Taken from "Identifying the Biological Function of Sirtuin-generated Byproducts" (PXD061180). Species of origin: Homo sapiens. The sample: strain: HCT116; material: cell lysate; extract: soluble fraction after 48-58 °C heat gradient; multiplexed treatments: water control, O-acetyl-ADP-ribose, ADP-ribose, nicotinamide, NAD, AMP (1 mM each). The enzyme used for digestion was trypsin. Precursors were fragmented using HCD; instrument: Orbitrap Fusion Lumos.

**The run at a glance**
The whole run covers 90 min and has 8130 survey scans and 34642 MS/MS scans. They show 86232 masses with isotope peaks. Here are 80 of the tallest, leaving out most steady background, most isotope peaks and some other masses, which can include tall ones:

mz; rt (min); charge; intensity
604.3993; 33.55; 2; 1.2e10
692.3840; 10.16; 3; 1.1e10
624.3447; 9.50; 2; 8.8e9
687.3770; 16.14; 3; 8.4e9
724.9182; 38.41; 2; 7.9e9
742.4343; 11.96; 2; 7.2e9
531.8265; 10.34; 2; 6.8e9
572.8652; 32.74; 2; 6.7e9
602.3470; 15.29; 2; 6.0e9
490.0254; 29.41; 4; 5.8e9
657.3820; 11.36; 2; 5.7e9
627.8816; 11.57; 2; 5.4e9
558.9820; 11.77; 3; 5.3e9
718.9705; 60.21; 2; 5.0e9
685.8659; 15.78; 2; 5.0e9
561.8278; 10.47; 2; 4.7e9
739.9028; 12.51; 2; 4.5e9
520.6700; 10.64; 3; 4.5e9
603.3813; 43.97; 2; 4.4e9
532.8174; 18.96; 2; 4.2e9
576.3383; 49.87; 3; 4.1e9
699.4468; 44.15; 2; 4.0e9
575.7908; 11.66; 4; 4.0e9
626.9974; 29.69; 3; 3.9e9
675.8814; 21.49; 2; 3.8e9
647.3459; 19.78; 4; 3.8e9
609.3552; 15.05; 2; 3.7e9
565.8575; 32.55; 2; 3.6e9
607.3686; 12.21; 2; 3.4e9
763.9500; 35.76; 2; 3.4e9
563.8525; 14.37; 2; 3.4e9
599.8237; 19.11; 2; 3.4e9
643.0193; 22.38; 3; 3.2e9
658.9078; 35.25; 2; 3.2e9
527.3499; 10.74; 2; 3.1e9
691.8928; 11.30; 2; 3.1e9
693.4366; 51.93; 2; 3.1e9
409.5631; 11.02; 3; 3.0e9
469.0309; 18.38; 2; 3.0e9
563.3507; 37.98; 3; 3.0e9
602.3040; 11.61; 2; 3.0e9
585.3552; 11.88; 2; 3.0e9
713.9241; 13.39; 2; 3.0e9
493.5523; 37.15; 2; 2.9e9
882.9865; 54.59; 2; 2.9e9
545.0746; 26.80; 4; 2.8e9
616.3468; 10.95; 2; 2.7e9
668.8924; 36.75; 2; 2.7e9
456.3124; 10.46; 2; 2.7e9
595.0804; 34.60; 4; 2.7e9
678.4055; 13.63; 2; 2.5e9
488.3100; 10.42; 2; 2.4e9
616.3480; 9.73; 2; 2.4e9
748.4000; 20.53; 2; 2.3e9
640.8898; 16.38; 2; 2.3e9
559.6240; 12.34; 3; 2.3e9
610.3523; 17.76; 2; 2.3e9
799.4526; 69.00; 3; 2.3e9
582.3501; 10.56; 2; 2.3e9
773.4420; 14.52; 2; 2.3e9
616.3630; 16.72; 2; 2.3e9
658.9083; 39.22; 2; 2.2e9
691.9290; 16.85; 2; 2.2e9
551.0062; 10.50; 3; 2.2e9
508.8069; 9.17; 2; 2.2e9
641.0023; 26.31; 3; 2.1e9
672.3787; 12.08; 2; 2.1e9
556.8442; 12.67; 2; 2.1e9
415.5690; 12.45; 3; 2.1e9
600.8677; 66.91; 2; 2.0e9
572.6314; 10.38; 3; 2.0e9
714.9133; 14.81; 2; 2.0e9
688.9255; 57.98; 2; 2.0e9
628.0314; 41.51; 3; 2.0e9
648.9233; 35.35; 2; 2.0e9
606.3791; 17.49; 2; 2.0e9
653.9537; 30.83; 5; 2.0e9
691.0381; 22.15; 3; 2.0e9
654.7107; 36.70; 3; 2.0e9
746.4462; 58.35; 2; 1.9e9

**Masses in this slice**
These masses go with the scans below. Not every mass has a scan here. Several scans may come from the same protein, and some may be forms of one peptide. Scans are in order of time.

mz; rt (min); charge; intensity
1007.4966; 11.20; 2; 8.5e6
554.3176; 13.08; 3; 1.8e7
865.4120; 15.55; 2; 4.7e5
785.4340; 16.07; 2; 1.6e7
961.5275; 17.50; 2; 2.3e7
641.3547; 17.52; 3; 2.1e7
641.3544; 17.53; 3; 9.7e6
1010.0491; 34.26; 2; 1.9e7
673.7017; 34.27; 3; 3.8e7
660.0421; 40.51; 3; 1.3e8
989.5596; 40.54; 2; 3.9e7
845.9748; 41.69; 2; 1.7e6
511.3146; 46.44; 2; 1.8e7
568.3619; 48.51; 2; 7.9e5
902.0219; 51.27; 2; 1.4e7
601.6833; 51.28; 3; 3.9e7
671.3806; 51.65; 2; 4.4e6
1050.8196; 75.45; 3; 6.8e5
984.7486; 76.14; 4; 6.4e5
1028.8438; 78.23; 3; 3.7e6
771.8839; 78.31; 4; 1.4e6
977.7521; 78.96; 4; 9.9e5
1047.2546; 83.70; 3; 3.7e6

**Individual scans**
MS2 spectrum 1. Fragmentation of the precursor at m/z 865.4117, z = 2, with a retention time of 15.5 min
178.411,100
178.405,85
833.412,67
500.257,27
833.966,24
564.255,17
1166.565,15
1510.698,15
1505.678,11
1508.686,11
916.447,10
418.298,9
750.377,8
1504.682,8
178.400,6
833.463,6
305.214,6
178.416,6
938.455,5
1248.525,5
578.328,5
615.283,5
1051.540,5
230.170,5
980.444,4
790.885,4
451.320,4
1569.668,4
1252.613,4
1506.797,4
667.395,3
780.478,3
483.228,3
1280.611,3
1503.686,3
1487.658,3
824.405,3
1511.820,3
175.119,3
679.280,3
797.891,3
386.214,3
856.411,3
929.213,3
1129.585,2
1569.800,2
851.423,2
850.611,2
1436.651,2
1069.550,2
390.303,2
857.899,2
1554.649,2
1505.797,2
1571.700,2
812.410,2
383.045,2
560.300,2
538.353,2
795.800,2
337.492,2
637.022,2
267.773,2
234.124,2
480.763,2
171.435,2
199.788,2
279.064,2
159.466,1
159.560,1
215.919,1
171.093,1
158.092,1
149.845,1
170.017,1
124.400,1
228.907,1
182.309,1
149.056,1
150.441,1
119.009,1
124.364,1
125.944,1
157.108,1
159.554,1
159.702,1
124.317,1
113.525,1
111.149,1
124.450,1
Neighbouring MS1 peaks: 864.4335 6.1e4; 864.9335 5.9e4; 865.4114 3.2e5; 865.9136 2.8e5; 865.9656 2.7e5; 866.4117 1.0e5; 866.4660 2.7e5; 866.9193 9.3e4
Likeliest peptide: not identified

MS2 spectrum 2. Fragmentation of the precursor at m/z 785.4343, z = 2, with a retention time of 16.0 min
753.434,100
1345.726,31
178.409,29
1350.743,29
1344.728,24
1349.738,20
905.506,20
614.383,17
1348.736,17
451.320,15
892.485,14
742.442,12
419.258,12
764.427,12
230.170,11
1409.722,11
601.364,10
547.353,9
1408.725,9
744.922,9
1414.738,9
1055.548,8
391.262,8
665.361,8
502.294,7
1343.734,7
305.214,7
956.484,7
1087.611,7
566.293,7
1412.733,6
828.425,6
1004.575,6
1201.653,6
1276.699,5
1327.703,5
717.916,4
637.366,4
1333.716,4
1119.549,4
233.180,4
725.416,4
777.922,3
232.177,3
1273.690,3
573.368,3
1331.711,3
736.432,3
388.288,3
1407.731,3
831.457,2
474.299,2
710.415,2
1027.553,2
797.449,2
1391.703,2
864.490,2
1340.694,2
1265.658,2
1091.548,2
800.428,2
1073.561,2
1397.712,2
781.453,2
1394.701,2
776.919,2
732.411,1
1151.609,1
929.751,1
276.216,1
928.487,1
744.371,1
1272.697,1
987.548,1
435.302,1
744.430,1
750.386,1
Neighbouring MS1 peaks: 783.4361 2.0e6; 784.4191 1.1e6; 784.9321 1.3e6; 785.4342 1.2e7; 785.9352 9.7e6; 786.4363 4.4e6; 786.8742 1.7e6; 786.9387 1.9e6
Likeliest peptide: [TMTpro]-NM[Oxidation]VYQYK[TMTpro]
Conf.: confident
Source protein: Proteasome subunit beta type-5 (PSMB5, P28074)
Interpreted peaks: 753.434 (parent-CH4SO++), 905.506 (y4), 614.383 (y2), 451.320 (y1), 892.485 (b5-CH4SO), 742.442 (y3), 419.258 (b1), 764.427 (b4-CH4SO), 601.364 (b3-CH4SO), 1055.548 (b6-CH4SO), 391.262 (a1), 665.361 (b3), 502.294 (b2-CH4SO), 305.214 (intact tag), 956.484 (b5), 1087.611 (y6-CH4SO), 566.293 (b2), 828.425 (b4), 1004.575 (y5), 637.366 (a3), 1119.549 (b6), 725.416 (y3-NH3), 1091.548 (a6), 800.428 (a4), 776.919 (parent-NH3++), 1151.609 (y6), 928.487 (a5), 987.548 (y5-NH3)

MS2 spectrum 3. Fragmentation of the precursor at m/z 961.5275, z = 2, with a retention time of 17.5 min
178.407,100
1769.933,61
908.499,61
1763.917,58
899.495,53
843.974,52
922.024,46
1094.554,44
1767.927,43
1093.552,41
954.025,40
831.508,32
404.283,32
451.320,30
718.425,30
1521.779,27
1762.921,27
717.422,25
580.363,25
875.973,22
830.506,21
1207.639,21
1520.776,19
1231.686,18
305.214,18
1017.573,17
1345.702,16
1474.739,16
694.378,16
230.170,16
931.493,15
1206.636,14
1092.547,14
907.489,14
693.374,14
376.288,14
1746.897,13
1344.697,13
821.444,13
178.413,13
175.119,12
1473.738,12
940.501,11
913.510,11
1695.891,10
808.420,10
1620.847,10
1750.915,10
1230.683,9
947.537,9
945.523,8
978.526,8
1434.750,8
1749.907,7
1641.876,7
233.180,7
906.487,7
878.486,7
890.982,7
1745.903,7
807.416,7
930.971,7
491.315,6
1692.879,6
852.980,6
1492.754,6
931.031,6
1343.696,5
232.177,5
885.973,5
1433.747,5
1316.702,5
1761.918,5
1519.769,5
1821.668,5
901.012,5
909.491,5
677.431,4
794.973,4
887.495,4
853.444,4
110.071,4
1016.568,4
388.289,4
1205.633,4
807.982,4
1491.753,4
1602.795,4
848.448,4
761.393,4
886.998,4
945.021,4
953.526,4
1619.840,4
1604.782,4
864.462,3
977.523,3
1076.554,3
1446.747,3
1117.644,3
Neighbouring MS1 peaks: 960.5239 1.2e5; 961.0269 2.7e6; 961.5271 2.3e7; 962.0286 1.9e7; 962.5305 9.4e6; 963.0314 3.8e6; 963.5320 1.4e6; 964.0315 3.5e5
Likeliest peptide: [TMTpro]-VSSDNVADLHEK[TMTpro]
Conf.: confident
Source protein: Proteasome subunit beta type-5 (PSMB5, P28074)
Interpreted peaks: 404.283 (b1), 451.320 (y1), 717.422 (y3), 580.363 (y2), 830.506 (y4), 305.214 (intact tag), 1345.702 (y9 isotope), 1092.547 (b8), 693.374 (b4), 376.288 (a1), 1344.697 (y9), 906.487 (b6), 878.486 (a6), 807.416 (b5), 491.315 (b2), 110.071 (H immonium), 1016.568 (y6), 1205.633 (b9), 977.523 (b7)

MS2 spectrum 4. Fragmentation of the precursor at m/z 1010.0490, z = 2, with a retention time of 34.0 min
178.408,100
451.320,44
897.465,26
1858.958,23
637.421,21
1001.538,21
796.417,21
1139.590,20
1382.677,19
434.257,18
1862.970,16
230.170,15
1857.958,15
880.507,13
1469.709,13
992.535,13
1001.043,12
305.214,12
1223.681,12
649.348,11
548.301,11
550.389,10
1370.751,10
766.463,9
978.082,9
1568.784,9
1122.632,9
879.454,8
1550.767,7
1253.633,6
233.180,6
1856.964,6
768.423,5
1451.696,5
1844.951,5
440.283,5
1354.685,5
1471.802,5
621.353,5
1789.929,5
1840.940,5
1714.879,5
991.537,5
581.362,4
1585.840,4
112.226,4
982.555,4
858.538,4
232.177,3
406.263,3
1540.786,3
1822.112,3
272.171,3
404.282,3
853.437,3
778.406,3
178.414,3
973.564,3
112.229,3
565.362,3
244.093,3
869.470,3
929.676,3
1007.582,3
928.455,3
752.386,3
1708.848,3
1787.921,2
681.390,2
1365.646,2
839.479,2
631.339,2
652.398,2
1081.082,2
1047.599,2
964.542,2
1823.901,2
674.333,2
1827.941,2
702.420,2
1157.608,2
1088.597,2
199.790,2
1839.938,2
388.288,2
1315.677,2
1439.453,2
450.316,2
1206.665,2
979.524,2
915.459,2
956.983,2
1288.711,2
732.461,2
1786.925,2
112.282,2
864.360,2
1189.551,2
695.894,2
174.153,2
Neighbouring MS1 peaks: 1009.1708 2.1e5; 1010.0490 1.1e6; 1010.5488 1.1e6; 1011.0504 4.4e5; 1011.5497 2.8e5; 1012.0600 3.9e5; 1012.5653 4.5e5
Likeliest peptide: [TMTpro]-ENTFTIENESVK[TMTpro]
Conf.: confident
Source protein: Elongator complex protein 2 (ELP2, Q6IA86)
Interpreted peaks: 451.320 (y1), 897.465 (b5), 637.421 (y3), 1001.538 (parent-NH3++), 796.417 (b4), 1139.590 (b7), 1382.677 (b9), 434.257 (b1), 880.507 (y5), 1469.709 (b10), 992.535 (b6-H2O), 1001.043 (parent-H2O++), 305.214 (intact tag), 1223.681 (y8), 649.348 (b3), 548.301 (b2), 550.389 (y2), 1370.751 (y9), 766.463 (y4), 1568.784 (b11), 1122.632 (y7), 879.454 (b5-H2O), 1550.767 (b11-H2O), 1253.633 (b8), 768.423 (a4), 1451.696 (b10-H2O), 1354.685 (a9), 1471.802 (y10), 621.353 (a3), 991.537 (y6-H2O), 1585.840 (y11), 406.263 (a1), 1540.786 (a11), 778.406 (b4-H2O), 244.093 (EN internal), 869.470 (a5), 1365.646 (b9-NH3), 631.339 (b3-H2O), 1206.665 (y8-NH3)

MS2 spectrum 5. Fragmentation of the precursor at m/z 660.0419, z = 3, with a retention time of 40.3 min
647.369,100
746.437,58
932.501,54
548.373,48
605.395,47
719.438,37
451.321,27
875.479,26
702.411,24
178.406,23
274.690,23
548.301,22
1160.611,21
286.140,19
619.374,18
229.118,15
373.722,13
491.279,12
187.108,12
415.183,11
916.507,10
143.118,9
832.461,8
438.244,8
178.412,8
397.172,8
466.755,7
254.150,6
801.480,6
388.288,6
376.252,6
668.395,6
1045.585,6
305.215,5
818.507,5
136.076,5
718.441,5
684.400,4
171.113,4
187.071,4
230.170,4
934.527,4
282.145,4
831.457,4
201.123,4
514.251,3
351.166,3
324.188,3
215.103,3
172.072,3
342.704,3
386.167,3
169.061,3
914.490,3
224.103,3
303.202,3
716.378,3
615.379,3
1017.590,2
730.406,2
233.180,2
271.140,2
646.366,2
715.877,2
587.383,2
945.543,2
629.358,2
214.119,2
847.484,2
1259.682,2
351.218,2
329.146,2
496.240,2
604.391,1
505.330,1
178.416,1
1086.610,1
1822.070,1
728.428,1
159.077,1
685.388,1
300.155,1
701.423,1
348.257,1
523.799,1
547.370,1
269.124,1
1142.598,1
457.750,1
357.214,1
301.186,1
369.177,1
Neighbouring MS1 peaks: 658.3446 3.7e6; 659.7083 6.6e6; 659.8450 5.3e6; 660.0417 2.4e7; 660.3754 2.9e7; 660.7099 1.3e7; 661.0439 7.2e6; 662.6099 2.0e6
Likeliest peptide: [TMTpro]-ADGVVEGIDVNGPK[TMTpro]
Conf.: confident
Source protein: UBX domain-containing protein 7 (UBXN7, O94888)
Interpreted peaks: 647.369 (b4), 746.437 (b5), 932.501 (b7), 548.373 (y2), 605.395 (y3), 719.438 (y4), 451.321 (y1), 875.479 (b6), 702.411 (y4-NH3), 274.690 (y2++), 548.301 (b3), 1160.611 (b9), 286.140 (VEG internal), 619.374 (a4), 229.118 (VE internal), 491.279 (b2), 187.108 (DV-CO internal), 415.183 (EGID internal), 916.507 (y6-NH3), 143.118 (GI-CO internal), 801.480 (y5-NH3), 376.252 (b1), 1045.585 (b8), 305.215 (intact tag), 818.507 (y5), 718.441 (a5), 171.113 (GI internal), 187.071 (EG internal), 282.145 (EGI-H2O internal), 201.123 (VE-CO internal), 215.103 (DV internal), 172.072 (NG internal), 386.167 (DVNG internal), 169.061 (EG-H2O internal), 914.490 (b7-H2O), 303.202 (y3++), 1017.590 (a8), 271.140 (VNG internal), 587.383 (y3-H2O), 629.358 (b4-H2O), 214.119 (VN internal), 847.484 (a6), 1259.682 (b10), 329.146 (DVN internal), 1086.610 (y8-NH3), 728.428 (b5-H2O), 159.077 (EG-CO internal), 300.155 (EGI internal), 701.423 (y4-H2O), 348.257 (a1), 269.124 (NGP internal), 1142.598 (b9-H2O)

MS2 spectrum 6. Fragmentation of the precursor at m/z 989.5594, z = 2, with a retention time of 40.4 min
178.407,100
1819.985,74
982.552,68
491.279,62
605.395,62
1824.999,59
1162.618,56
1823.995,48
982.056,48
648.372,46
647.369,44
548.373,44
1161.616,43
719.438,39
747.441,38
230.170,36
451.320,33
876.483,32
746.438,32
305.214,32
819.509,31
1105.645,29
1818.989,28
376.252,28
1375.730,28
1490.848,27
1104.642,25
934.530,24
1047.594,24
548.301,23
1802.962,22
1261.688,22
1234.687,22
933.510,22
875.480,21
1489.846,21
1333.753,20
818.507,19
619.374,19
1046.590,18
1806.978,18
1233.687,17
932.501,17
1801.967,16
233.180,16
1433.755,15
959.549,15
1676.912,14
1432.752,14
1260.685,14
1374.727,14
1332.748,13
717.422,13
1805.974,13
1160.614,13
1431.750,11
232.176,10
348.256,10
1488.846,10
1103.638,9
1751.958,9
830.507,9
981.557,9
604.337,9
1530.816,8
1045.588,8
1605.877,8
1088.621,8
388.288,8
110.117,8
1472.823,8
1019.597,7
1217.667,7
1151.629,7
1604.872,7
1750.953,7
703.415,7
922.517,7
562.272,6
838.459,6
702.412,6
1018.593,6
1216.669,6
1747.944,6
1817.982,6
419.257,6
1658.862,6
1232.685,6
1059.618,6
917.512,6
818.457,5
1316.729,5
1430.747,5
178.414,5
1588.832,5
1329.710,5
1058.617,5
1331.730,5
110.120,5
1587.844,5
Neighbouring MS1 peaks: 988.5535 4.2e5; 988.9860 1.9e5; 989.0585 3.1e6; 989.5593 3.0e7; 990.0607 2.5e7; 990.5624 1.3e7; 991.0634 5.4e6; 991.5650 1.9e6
Same neutral mass as scan 5, at another charge and at about the same time. Recurring here: scan 5's b7, b8, b9, y1, y2, y3, y4 and y5.
Likeliest peptide: [TMTpro]-ADGVVEGIDVNGPK[TMTpro]
Conf.: confident
Source protein: UBX domain-containing protein 7 (UBXN7, O94888)
Interpreted peaks: 491.279 (b2), 605.395 (y3), 647.369 (b4), 548.373 (y2), 719.438 (y4), 451.320 (y1), 746.438 (b5), 305.214 (intact tag), 376.252 (b1), 548.301 (b3), 875.480 (b6), 818.507 (y5), 619.374 (a4), 932.501 (b7), 1160.614 (b9), 348.256 (a1), 1103.638 (y8), 1045.588 (b8), 702.412 (y4-NH3), 1232.685 (y9), 1430.747 (b12)

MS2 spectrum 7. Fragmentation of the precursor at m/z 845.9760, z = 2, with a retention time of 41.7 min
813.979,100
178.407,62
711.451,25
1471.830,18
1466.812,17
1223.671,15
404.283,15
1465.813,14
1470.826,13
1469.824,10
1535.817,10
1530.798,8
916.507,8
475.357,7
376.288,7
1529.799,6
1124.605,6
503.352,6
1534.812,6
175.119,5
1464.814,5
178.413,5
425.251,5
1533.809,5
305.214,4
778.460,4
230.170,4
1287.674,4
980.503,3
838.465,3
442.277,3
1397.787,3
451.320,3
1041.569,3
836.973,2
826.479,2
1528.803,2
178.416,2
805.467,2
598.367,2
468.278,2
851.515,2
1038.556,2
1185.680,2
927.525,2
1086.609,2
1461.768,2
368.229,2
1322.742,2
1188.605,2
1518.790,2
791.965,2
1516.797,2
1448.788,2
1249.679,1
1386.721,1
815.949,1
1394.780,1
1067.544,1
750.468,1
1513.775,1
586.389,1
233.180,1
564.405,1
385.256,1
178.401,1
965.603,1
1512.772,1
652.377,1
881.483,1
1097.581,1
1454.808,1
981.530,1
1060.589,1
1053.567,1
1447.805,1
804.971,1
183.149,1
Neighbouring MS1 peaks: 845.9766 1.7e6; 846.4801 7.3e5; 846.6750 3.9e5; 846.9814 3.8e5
Likeliest peptide: [TMTpro]-VVM[Oxidation]NTDLGVGPIR
Conf.: confident
Source protein: Trafficking protein particle complex subunit 1 (TRAPPC1, Q9Y5R8)
Interpreted peaks: 813.979 (parent-CH4SO++), 711.451 (y7), 1223.671 (y12-CH4SO), 404.283 (b1), 916.507 (b6-CH4SO), 475.357 (a2), 376.288 (a1), 1124.605 (y11-CH4SO), 503.352 (b2), 175.119 (y1), 425.251 (y4-NH3), 305.214 (intact tag), 1287.674 (y12), 980.503 (b6), 442.277 (y4), 1041.569 (y10), 836.973 (parent-H2O++), 826.479 (y8), 598.367 (y6), 1185.680 (b9-CH4SO), 927.525 (y9), 1086.609 (b8-CH4SO), 368.229 (y3-NH3), 1188.605 (y11), 1249.679 (b9), 1386.721 (b11-NH3), 586.389 (b3-CH4SO), 385.256 (y3)

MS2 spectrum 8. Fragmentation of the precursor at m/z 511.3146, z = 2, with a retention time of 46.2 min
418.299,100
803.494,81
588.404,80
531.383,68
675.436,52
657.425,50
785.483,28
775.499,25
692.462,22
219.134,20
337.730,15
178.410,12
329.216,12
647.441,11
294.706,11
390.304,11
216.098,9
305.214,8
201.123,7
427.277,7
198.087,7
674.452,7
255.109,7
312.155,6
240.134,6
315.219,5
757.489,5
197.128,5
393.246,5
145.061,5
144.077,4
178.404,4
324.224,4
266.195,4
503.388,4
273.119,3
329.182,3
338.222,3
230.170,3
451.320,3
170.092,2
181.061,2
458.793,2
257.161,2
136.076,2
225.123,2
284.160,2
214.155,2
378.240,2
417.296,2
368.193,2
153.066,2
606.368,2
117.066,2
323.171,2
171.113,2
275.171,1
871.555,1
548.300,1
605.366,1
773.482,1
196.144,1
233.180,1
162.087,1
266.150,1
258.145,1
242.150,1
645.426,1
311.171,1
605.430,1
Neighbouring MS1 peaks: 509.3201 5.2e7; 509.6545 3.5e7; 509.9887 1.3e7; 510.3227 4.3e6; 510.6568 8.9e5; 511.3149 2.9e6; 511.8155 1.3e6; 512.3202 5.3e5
Likeliest peptide: [TMTpro]-LLGSQLS
Conf.: fairly confident
Source protein: Ubiquilin-4 (UBQLN4, Q9NRR5)
Interpreted peaks: 418.299 (b1), 803.494 (b5), 588.404 (b3), 531.383 (b2), 675.436 (b4), 657.425 (b4-H2O), 785.483 (b5-H2O), 775.499 (a5), 219.134 (y2), 647.441 (a4), 390.304 (a1), 216.098 (SQ internal), 305.214 (intact tag), 201.123 (y2-H2O), 198.087 (SQ-H2O internal), 255.109 (GSQ-H2O internal), 240.134 (LGS-H2O internal), 145.061 (GS internal), 503.388 (a2), 273.119 (GSQ internal), 329.182 (y3-H2O), 214.155 (QL-CO internal), 117.066 (GS-CO internal), 171.113 (LG internal), 258.145 (LGS internal), 242.150 (QL internal)

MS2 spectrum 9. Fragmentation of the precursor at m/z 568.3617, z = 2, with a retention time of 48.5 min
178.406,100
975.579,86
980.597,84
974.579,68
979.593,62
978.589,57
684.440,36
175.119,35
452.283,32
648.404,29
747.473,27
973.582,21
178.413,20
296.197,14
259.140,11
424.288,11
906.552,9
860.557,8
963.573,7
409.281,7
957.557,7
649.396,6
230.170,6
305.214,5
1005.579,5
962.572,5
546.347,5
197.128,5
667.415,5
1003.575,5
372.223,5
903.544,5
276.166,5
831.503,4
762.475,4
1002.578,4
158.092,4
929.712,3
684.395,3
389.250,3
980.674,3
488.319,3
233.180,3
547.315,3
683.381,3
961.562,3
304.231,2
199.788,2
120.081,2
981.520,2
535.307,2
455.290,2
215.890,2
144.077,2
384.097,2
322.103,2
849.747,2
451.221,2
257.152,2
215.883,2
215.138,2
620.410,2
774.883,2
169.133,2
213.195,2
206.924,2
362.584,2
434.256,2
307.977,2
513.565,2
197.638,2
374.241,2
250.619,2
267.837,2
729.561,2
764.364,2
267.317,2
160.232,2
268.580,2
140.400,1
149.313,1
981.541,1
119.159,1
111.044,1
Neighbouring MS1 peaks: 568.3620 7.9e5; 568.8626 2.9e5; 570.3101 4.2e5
Likeliest peptide: [TMTpro]-FPVVITR
Conf.: confident
Source protein: dTDP-D-glucose 4,6-dehydratase (TGDS, O95455)
Interpreted peaks: 684.440 (y6), 175.119 (y1), 452.283 (b1), 648.404 (b3), 747.473 (b4), 296.197 (PVV internal), 259.140 (y2-NH3), 424.288 (a1), 860.557 (b5), 409.281 (PVVI internal), 305.214 (intact tag), 667.415 (y6-NH3), 372.223 (y3-NH3), 276.166 (y2), 158.092 (y1-NH3), 389.250 (y3), 488.319 (y4), 120.081 (F immonium), 620.410 (a3)

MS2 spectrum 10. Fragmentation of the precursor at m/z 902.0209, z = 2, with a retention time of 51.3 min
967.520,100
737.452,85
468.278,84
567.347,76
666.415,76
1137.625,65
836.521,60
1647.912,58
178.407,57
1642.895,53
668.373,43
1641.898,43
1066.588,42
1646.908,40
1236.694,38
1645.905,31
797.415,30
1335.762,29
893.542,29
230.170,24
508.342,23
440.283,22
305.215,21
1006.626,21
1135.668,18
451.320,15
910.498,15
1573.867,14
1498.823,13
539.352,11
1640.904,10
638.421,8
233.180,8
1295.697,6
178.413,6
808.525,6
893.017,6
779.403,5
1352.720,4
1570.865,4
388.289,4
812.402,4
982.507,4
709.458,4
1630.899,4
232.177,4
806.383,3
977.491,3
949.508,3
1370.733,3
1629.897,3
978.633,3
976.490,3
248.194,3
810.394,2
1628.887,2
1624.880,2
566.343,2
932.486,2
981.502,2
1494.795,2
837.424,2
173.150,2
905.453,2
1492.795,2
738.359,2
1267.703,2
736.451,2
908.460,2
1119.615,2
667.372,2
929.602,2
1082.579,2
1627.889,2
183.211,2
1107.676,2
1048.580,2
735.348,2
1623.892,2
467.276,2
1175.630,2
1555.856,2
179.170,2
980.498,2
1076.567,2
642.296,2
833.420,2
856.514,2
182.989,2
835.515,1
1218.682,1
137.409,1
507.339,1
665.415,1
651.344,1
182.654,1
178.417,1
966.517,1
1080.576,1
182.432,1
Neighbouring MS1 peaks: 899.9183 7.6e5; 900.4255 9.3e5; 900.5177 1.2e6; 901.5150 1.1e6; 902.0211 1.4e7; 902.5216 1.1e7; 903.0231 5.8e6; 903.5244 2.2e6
Likeliest peptide: [TMTpro]-YVVAVGLEC[Carbamidomethyl]GK[TMTpro]
Conf.: confident
Source protein: Elongator complex protein 2 (ELP2, Q6IA86)
Interpreted peaks: 967.520 (y6), 737.452 (b4), 468.278 (b1), 567.347 (b2), 666.415 (b3), 1137.625 (y8), 836.521 (b5), 668.373 (y3), 1066.588 (y7), 1236.694 (y9), 797.415 (y4), 1335.762 (y10), 893.542 (b6), 508.342 (y2), 440.283 (a1), 305.215 (intact tag), 1006.626 (b7), 1135.668 (b8), 451.320 (y1), 910.498 (y5), 539.352 (a2), 638.421 (a3), 1295.697 (b9), 808.525 (a5), 893.017 (parent-H2O++), 779.403 (y4-H2O), 1352.720 (b10), 709.458 (a4), 949.508 (y6-H2O), 978.633 (a7), 1267.703 (a9), 1119.615 (y8-H2O), 1107.676 (a8), 1048.580 (y7-H2O), 1218.682 (y9-H2O), 651.344 (y3-NH3)

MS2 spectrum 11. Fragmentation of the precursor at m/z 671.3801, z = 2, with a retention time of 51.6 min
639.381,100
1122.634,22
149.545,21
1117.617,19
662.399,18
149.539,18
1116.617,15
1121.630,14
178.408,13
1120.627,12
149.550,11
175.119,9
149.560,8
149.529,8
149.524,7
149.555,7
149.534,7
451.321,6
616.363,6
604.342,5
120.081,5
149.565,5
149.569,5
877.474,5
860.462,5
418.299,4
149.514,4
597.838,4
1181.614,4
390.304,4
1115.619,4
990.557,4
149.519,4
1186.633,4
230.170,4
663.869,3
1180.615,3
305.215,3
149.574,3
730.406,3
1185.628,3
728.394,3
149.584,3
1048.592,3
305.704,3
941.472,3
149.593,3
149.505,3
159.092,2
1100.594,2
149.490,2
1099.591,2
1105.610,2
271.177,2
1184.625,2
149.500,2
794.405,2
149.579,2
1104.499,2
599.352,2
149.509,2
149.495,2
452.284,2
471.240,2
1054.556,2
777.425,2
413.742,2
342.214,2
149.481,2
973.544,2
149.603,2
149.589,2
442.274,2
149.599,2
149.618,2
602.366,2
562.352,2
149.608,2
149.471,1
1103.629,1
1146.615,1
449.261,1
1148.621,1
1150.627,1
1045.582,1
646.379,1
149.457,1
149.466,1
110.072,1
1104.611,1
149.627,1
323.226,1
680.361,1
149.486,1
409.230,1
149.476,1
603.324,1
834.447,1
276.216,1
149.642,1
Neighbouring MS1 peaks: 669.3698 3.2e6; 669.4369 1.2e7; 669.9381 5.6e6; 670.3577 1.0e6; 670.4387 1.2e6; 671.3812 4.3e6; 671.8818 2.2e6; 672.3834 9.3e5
Likeliest peptide: [TMTpro]-LM[Oxidation]DNFLIR
Conf.: fairly confident
Source protein: E3 ubiquitin-protein ligase RAD18 (RAD18, Q9NS91)
Interpreted peaks: 639.381 (parent-CH4SO++), 662.399 (y5), 175.119 (y1), 616.363 (b3-CH4SO), 120.081 (F immonium), 877.474 (b5-CH4SO), 860.462 (y7-CH4SO), 418.299 (b1), 390.304 (a1), 990.557 (b6-CH4SO), 305.215 (intact tag), 730.406 (b4-CH4SO), 941.472 (b5), 271.177 (y2-NH3), 794.405 (b4), 1054.556 (b6), 777.425 (y6), 680.361 (b3)

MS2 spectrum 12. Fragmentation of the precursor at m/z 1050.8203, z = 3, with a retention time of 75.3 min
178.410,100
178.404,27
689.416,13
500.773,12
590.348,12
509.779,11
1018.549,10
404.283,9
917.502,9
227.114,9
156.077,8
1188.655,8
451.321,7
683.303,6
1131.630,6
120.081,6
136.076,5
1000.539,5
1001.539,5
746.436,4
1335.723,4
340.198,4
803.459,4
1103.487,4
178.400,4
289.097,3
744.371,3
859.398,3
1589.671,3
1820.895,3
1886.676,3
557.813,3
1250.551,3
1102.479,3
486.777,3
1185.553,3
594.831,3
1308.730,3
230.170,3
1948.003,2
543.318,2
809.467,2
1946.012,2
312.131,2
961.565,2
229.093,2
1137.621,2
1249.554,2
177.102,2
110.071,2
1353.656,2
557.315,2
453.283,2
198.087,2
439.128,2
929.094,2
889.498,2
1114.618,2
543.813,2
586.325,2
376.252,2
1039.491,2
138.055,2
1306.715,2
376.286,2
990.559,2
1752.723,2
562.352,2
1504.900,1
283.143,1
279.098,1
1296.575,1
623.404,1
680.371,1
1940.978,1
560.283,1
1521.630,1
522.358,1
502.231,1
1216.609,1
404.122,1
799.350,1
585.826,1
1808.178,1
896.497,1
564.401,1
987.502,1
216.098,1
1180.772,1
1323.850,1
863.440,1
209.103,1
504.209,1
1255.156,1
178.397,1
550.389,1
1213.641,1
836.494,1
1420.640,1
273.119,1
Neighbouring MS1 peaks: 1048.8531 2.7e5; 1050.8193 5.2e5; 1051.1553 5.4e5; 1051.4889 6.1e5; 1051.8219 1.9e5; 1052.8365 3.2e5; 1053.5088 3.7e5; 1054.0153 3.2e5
Likeliest peptide: [TMTpro]-VGEVGGNTLGFYDC[Carbamidomethyl]QFNEDGSM[Oxidation]IIAH
Conf.: confident
Source protein: Elongator complex protein 2 (ELP2, Q6IA86)
Interpreted peaks: 689.416 (b4), 590.348 (b3), 1018.549 (b8), 404.283 (b1), 917.502 (b7), 227.114 (y2), 156.077 (y1), 1188.655 (b10), 1131.630 (b9), 120.081 (F immonium), 136.076 (Y immonium), 1000.539 (b8-H2O), 1001.539 (b8-H2O isotope), 746.436 (b5), 1335.723 (b11), 340.198 (y3), 803.459 (b6), 744.371 (y7), 859.398 (y8), 1250.551 (y11 isotope), 1102.479 (y10), 1185.553 (y11-CH4SO), 229.093 (GGN internal), 1249.554 (y11), 110.071 (H immonium), 453.283 (y4), 439.128 (YDC[Carbamidomethyl] internal), 376.286 (a1), 990.559 (a8), 562.352 (a3), 680.371 (y7-CH4SO), 404.122 (DC[Carbamidomethyl]Q internal), 209.103 (y2-H2O), 273.119 (GNT internal)

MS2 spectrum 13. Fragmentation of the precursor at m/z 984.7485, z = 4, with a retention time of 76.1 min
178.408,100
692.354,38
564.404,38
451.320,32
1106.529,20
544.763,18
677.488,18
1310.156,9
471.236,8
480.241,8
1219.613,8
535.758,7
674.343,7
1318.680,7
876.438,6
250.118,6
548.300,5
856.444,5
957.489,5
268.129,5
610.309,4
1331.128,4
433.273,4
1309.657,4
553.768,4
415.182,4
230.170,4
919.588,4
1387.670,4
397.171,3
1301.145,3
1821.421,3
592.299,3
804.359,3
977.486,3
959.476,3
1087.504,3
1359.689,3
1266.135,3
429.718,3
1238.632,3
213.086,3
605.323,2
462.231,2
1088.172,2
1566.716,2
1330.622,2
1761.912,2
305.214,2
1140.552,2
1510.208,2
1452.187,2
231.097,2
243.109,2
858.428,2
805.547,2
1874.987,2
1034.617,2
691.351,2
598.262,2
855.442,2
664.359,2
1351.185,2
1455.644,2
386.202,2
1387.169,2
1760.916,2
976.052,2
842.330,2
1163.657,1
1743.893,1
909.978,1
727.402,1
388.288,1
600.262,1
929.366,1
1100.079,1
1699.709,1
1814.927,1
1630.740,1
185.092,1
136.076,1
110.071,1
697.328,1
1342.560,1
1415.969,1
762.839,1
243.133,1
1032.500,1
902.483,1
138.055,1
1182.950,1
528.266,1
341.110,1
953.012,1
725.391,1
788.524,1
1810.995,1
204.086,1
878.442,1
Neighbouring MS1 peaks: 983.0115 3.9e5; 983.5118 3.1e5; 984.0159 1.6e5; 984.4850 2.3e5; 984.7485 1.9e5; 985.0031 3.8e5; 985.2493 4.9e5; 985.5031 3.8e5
Likeliest peptide: [TMTpro]-QDGSPSTELVSGGSDNQVIHW[Dioxidation]EIEDNQLLK[TMTpro]
Conf.: fairly confident
Source protein: Elongator complex protein 2 (ELP2, Q6IA86)
Interpreted peaks: 692.354 (b4), 564.404 (y2), 451.320 (y1), 1106.529 (b8), 677.488 (y3), 1310.156 (y20++ isotope), 1219.613 (b9), 674.343 (b4-H2O), 1318.680 (b10), 876.438 (b6), 548.300 (b2), 1331.128 (b22++ isotope), 433.273 (b1), 1309.657 (y20++), 415.182 (PSTE internal), 919.588 (y5), 1387.670 (b23++ isotope), 1301.145 (y20-NH3++), 977.486 (b7), 959.476 (b7-H2O), 1266.135 (y19++), 213.086 (TE-H2O internal), 605.323 (b3), 1330.622 (b22++), 1761.912 (y11 isotope), 305.214 (intact tag), 231.097 (TE internal), 243.109 (NQ internal), 858.428 (b6-H2O), 805.547 (y4), 1034.617 (y6), 598.262 (IHW[Dioxidation]E internal), 664.359 (a4), 1387.169 (b23++), 1760.916 (y11), 1163.657 (y7), 1743.893 (y11-NH3), 185.092 (SP internal), 110.071 (H immonium), 243.133 (EL internal), 528.266 (PSTEL internal), 788.524 (y4-NH3)

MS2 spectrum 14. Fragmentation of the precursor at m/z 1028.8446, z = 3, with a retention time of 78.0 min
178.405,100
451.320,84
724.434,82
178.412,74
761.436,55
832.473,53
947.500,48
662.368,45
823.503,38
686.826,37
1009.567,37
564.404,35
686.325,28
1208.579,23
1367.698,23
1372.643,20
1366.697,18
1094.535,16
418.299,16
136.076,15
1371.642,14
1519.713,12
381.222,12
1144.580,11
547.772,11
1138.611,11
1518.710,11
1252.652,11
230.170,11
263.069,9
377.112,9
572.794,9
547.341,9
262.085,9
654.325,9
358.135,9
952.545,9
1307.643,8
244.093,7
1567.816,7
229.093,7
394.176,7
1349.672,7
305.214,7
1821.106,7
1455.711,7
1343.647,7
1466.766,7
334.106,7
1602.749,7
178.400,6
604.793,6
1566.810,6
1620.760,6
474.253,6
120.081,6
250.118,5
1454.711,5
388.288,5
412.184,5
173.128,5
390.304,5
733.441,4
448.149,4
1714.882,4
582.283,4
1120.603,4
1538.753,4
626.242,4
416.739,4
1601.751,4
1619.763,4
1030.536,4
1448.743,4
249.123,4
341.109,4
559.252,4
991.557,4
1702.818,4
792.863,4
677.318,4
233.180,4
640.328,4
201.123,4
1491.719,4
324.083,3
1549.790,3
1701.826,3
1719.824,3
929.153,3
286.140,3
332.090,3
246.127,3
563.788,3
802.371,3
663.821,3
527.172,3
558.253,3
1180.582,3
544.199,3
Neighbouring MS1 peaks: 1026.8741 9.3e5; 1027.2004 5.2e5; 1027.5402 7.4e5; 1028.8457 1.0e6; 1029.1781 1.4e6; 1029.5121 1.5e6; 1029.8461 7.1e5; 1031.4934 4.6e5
Likeliest peptide: [TMTpro]-LEDVADM[Oxidation]NYFTVNNEGEVC[Carbamidomethyl]IK[TMTpro]
Conf.: confident
Source protein: Long-chain-fatty-acid--CoA ligase 5 (ACSL5, Q9ULC5)
Interpreted peaks: 451.320 (y1), 724.434 (y3), 761.436 (b4), 832.473 (b5), 947.500 (b6), 662.368 (b3), 823.503 (y4), 1009.567 (y6), 564.404 (y2), 1208.579 (b8), 1367.698 (y9 isotope), 1372.643 (b9 isotope), 1366.697 (y9), 1094.535 (b7), 418.299 (b1), 136.076 (Y immonium), 1371.642 (b9), 1519.713 (b10 isotope), 1144.580 (b8-CH4SO), 1138.611 (y7), 1518.710 (b10), 1252.652 (y8), 263.069 (DM[Oxidation] internal), 377.112 (DM[Oxidation]N internal), 547.341 (b2), 262.085 (M[Oxidation]N internal), 358.135 (NNE internal), 952.545 (y5), 1307.643 (b9-CH4SO), 244.093 (NE internal), 1567.816 (y11 isotope), 229.093 (NN internal), 394.176 (YFT-H2O internal), 1349.672 (y9-NH3), 305.214 (intact tag), 1455.711 (b10-CH4SO isotope), 1343.647 (a9), 334.106 (ADM[Oxidation] internal), 1602.749 (b11-H2O isotope), 1566.810 (y11), 1620.760 (b11 isotope), 120.081 (F immonium), 1454.711 (b10-CH4SO), 412.184 (YFT internal), 173.128 (TV-CO internal), 390.304 (a1), 733.441 (a4), 448.149 (ADM[Oxidation]N internal), 1120.603 (y7-H2O), 1601.751 (b11-H2O), 1619.763 (b11), 1030.536 (b7-CH4SO), 1448.743 (y10-NH3), 249.123 (FT internal), 991.557 (y6-H2O), 201.123 (TV internal), 1549.790 (y11-NH3), 286.140 (DVA internal), 1180.582 (a8)

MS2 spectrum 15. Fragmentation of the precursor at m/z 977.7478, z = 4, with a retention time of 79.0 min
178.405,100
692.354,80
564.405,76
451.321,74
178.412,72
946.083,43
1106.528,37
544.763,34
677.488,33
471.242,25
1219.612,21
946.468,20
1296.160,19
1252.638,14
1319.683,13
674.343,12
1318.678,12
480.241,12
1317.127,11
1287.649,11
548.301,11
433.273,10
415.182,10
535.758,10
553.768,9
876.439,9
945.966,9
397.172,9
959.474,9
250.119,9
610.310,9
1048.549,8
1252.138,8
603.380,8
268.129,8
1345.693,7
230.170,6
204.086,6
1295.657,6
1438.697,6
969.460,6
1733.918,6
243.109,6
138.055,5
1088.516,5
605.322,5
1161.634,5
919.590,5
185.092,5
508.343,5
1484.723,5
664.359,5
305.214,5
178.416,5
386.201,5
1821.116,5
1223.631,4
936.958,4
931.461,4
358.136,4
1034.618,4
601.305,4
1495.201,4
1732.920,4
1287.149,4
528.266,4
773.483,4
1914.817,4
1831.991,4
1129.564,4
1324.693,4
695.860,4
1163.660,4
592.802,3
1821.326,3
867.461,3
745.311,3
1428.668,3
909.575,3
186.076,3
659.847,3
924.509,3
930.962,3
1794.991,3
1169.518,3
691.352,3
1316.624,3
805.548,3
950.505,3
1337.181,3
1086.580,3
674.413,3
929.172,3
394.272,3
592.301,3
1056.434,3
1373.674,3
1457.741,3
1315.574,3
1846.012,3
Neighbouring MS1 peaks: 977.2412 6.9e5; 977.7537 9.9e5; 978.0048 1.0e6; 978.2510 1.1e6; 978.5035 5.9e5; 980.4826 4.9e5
Relative to scan 13, the neutral mass is about 28.00 Da lighter. Recurring here: that scan's b10, y1, y2, y3, y4, y5, y6 and y7. Shifted by that mass, divided by the ion's charge: scan 13's b22++ to 1316.624, y11 to 1732.920, y19++ to 1252.138, y20++ to 1295.657.
Likeliest peptide: [TMTpro]-QDGSPSTELVSGGSDNQVIHW[Trp->Kynurenin]EIEDNQLLK[TMTpro]
Conf.: fairly confident
Source protein: Elongator complex protein 2 (ELP2, Q6IA86)
Interpreted peaks: 692.354 (b4), 564.405 (y2), 451.321 (y1), 1106.528 (b8), 677.488 (y3), 1219.612 (b9), 1252.638 (y19++ isotope), 1319.683 (b10 isotope), 674.343 (b4-H2O), 1318.678 (b10), 1287.649 (y20-NH3++ isotope), 548.301 (b2), 433.273 (b1), 415.182 (PSTE internal), 876.439 (b6), 959.474 (b7-H2O), 1252.138 (y19++), 1295.657 (y20++), 1733.918 (y11 isotope), 243.109 (NQ internal), 1088.516 (b8-H2O), 605.322 (b3), 919.590 (y5), 185.092 (SP internal), 664.359 (a4), 305.214 (intact tag), 1223.631 (y18++), 358.136 (DNQ internal), 1034.618 (y6), 1495.201 (b25++), 1732.920 (y11), 1287.149 (y20-NH3++), 528.266 (PSTEL internal), 1163.660 (y7), 1316.624 (b22++), 805.548 (y4), 1457.741 (y23-NH3++), 1846.012 (y12)

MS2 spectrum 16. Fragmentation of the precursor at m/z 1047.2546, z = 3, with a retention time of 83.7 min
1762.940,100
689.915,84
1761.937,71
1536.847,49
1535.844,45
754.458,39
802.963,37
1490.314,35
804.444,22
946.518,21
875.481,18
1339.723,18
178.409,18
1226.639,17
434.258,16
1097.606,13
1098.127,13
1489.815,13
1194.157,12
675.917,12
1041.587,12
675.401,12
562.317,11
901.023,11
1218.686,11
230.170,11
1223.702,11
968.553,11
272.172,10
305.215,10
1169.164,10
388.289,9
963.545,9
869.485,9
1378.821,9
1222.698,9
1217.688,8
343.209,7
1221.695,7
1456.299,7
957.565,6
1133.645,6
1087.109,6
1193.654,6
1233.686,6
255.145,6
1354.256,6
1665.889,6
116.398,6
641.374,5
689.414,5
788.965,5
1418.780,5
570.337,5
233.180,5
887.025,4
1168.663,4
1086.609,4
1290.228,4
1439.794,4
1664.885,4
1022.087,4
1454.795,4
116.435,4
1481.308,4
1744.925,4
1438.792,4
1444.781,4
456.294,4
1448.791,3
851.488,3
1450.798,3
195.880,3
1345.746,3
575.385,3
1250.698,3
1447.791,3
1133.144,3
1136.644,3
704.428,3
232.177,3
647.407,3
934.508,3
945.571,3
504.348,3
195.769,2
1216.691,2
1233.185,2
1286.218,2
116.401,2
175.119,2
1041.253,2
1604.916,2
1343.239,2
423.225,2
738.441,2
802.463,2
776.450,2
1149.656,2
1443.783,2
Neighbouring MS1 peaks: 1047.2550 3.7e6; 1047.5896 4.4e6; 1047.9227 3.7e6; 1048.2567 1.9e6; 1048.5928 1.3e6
Likeliest peptide: [TMTpro]-EQLEAAK[TMTpro]PEPVIEEVDLANLAPR
Conf.: confident
Source protein: Coiled-coil domain-containing protein 12 (CCDC12, Q8WUD4)
Interpreted peaks: 1762.940 (y16 isotope), 689.915 (b7++), 1761.937 (y16), 1536.847 (y14 isotope), 1535.844 (y14), 754.458 (y7), 802.963 (b9++), 804.444 (b4), 946.518 (b6), 875.481 (b5), 1339.723 (y12), 1226.639 (y11), 434.258 (b1), 1097.606 (y10), 1194.157 (b16++ isotope), 1041.587 (parent-NH3+++), 675.401 (b3), 562.317 (b2), 901.023 (b11++), 968.553 (y9), 272.172 (y2), 305.215 (intact tag), 1169.164 (y19++ isotope), 869.485 (y8), 1378.821 (b7), 343.209 (y3), 957.565 (b12++), 1133.645 (y18++ isotope), 1087.109 (b14++ isotope), 1193.654 (b16++), 1233.686 (y20++ isotope), 255.145 (y2-NH3), 1665.889 (y15 isotope), 641.374 (y6), 570.337 (y5), 1168.663 (y19++), 1086.609 (b14++), 1439.794 (y13 isotope), 1664.885 (y15), 1022.087 (b13++), 1744.925 (y16-NH3), 1438.792 (y13), 456.294 (y4), 851.488 (b10++), 575.385 (AAK[TMTpro] internal), 1133.144 (y18++), 704.428 (EAAK[TMTpro] internal), 647.407 (a3), 504.348 (AK[TMTpro] internal), 1233.185 (y20++), 175.119 (y1), 1041.253 (parent-H2O+++), 1604.916 (b9), 423.225 (PEPV internal), 738.441 (b8++), 776.450 (a4)

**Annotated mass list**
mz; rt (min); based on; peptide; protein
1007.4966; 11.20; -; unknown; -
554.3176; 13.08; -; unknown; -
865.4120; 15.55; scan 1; unknown; -
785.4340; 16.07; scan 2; [TMTpro]-NM[Oxidation]VYQYK[TMTpro]; PSMB5
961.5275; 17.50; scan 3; [TMTpro]-VSSDNVADLHEK[TMTpro]; PSMB5
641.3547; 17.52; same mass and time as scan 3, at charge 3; [TMTpro]-VSSDNVADLHEK[TMTpro]; PSMB5
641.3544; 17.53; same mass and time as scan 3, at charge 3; [TMTpro]-VSSDNVADLHEK[TMTpro]; PSMB5
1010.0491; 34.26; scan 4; [TMTpro]-ENTFTIENESVK[TMTpro]; ELP2
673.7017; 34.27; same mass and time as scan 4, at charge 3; [TMTpro]-ENTFTIENESVK[TMTpro]; ELP2
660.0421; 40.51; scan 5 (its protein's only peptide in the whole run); [TMTpro]-ADGVVEGIDVNGPK[TMTpro]; UBXN7 (rests on one peptide)
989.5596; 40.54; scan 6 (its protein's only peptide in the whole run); [TMTpro]-ADGVVEGIDVNGPK[TMTpro]; UBXN7 (rests on one peptide)
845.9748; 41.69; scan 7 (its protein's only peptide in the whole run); [TMTpro]-VVM[Oxidation]NTDLGVGPIR; TRAPPC1 (rests on one peptide)
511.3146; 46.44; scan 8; [TMTpro]-LLGSQLS; UBQLN4
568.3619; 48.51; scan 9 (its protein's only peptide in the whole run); [TMTpro]-FPVVITR; TGDS (rests on one peptide)
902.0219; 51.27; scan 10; [TMTpro]-YVVAVGLEC[Carbamidomethyl]GK[TMTpro]; ELP2
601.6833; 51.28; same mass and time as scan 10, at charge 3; [TMTpro]-YVVAVGLEC[Carbamidomethyl]GK[TMTpro]; ELP2
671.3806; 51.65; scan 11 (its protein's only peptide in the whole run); [TMTpro]-LM[Oxidation]DNFLIR; RAD18 (rests on one peptide)
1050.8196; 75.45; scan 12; [TMTpro]-VGEVGGNTLGFYDC[Carbamidomethyl]QFNEDGSM[Oxidation]IIAH; ELP2
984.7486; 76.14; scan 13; [TMTpro]-QDGSPSTELVSGGSDNQVIHW[Dioxidation]EIEDNQLLK[TMTpro]; ELP2
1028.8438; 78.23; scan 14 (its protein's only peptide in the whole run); [TMTpro]-LEDVADM[Oxidation]NYFTVNNEGEVC[Carbamidomethyl]IK[TMTpro]; ACSL5 (rests on one peptide)
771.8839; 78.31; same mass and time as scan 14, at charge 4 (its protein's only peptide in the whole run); [TMTpro]-LEDVADM[Oxidation]NYFTVNNEGEVC[Carbamidomethyl]IK[TMTpro]; ACSL5 (rests on one peptide)
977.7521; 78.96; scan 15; [TMTpro]-QDGSPSTELVSGGSDNQVIHW[Trp->Kynurenin]EIEDNQLLK[TMTpro]; ELP2
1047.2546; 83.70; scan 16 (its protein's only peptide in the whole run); [TMTpro]-EQLEAAK[TMTpro]PEPVIEEVDLANLAPR; CCDC12 (rests on one peptide)

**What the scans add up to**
- Scans 2 and 3: 2 peptides of Proteasome subunit beta type-5 (PSMB5, P28074). These scans cover residues 144-150 and 246-257 of its 263 residues.
- Scans 4, 10, 12, 13 and 15: 4 peptides of Elongator complex protein 2 (ELP2, Q6IA86). These scans cover residues 70-99, 257-268, 334-359 and 738-748 of its 826 residues.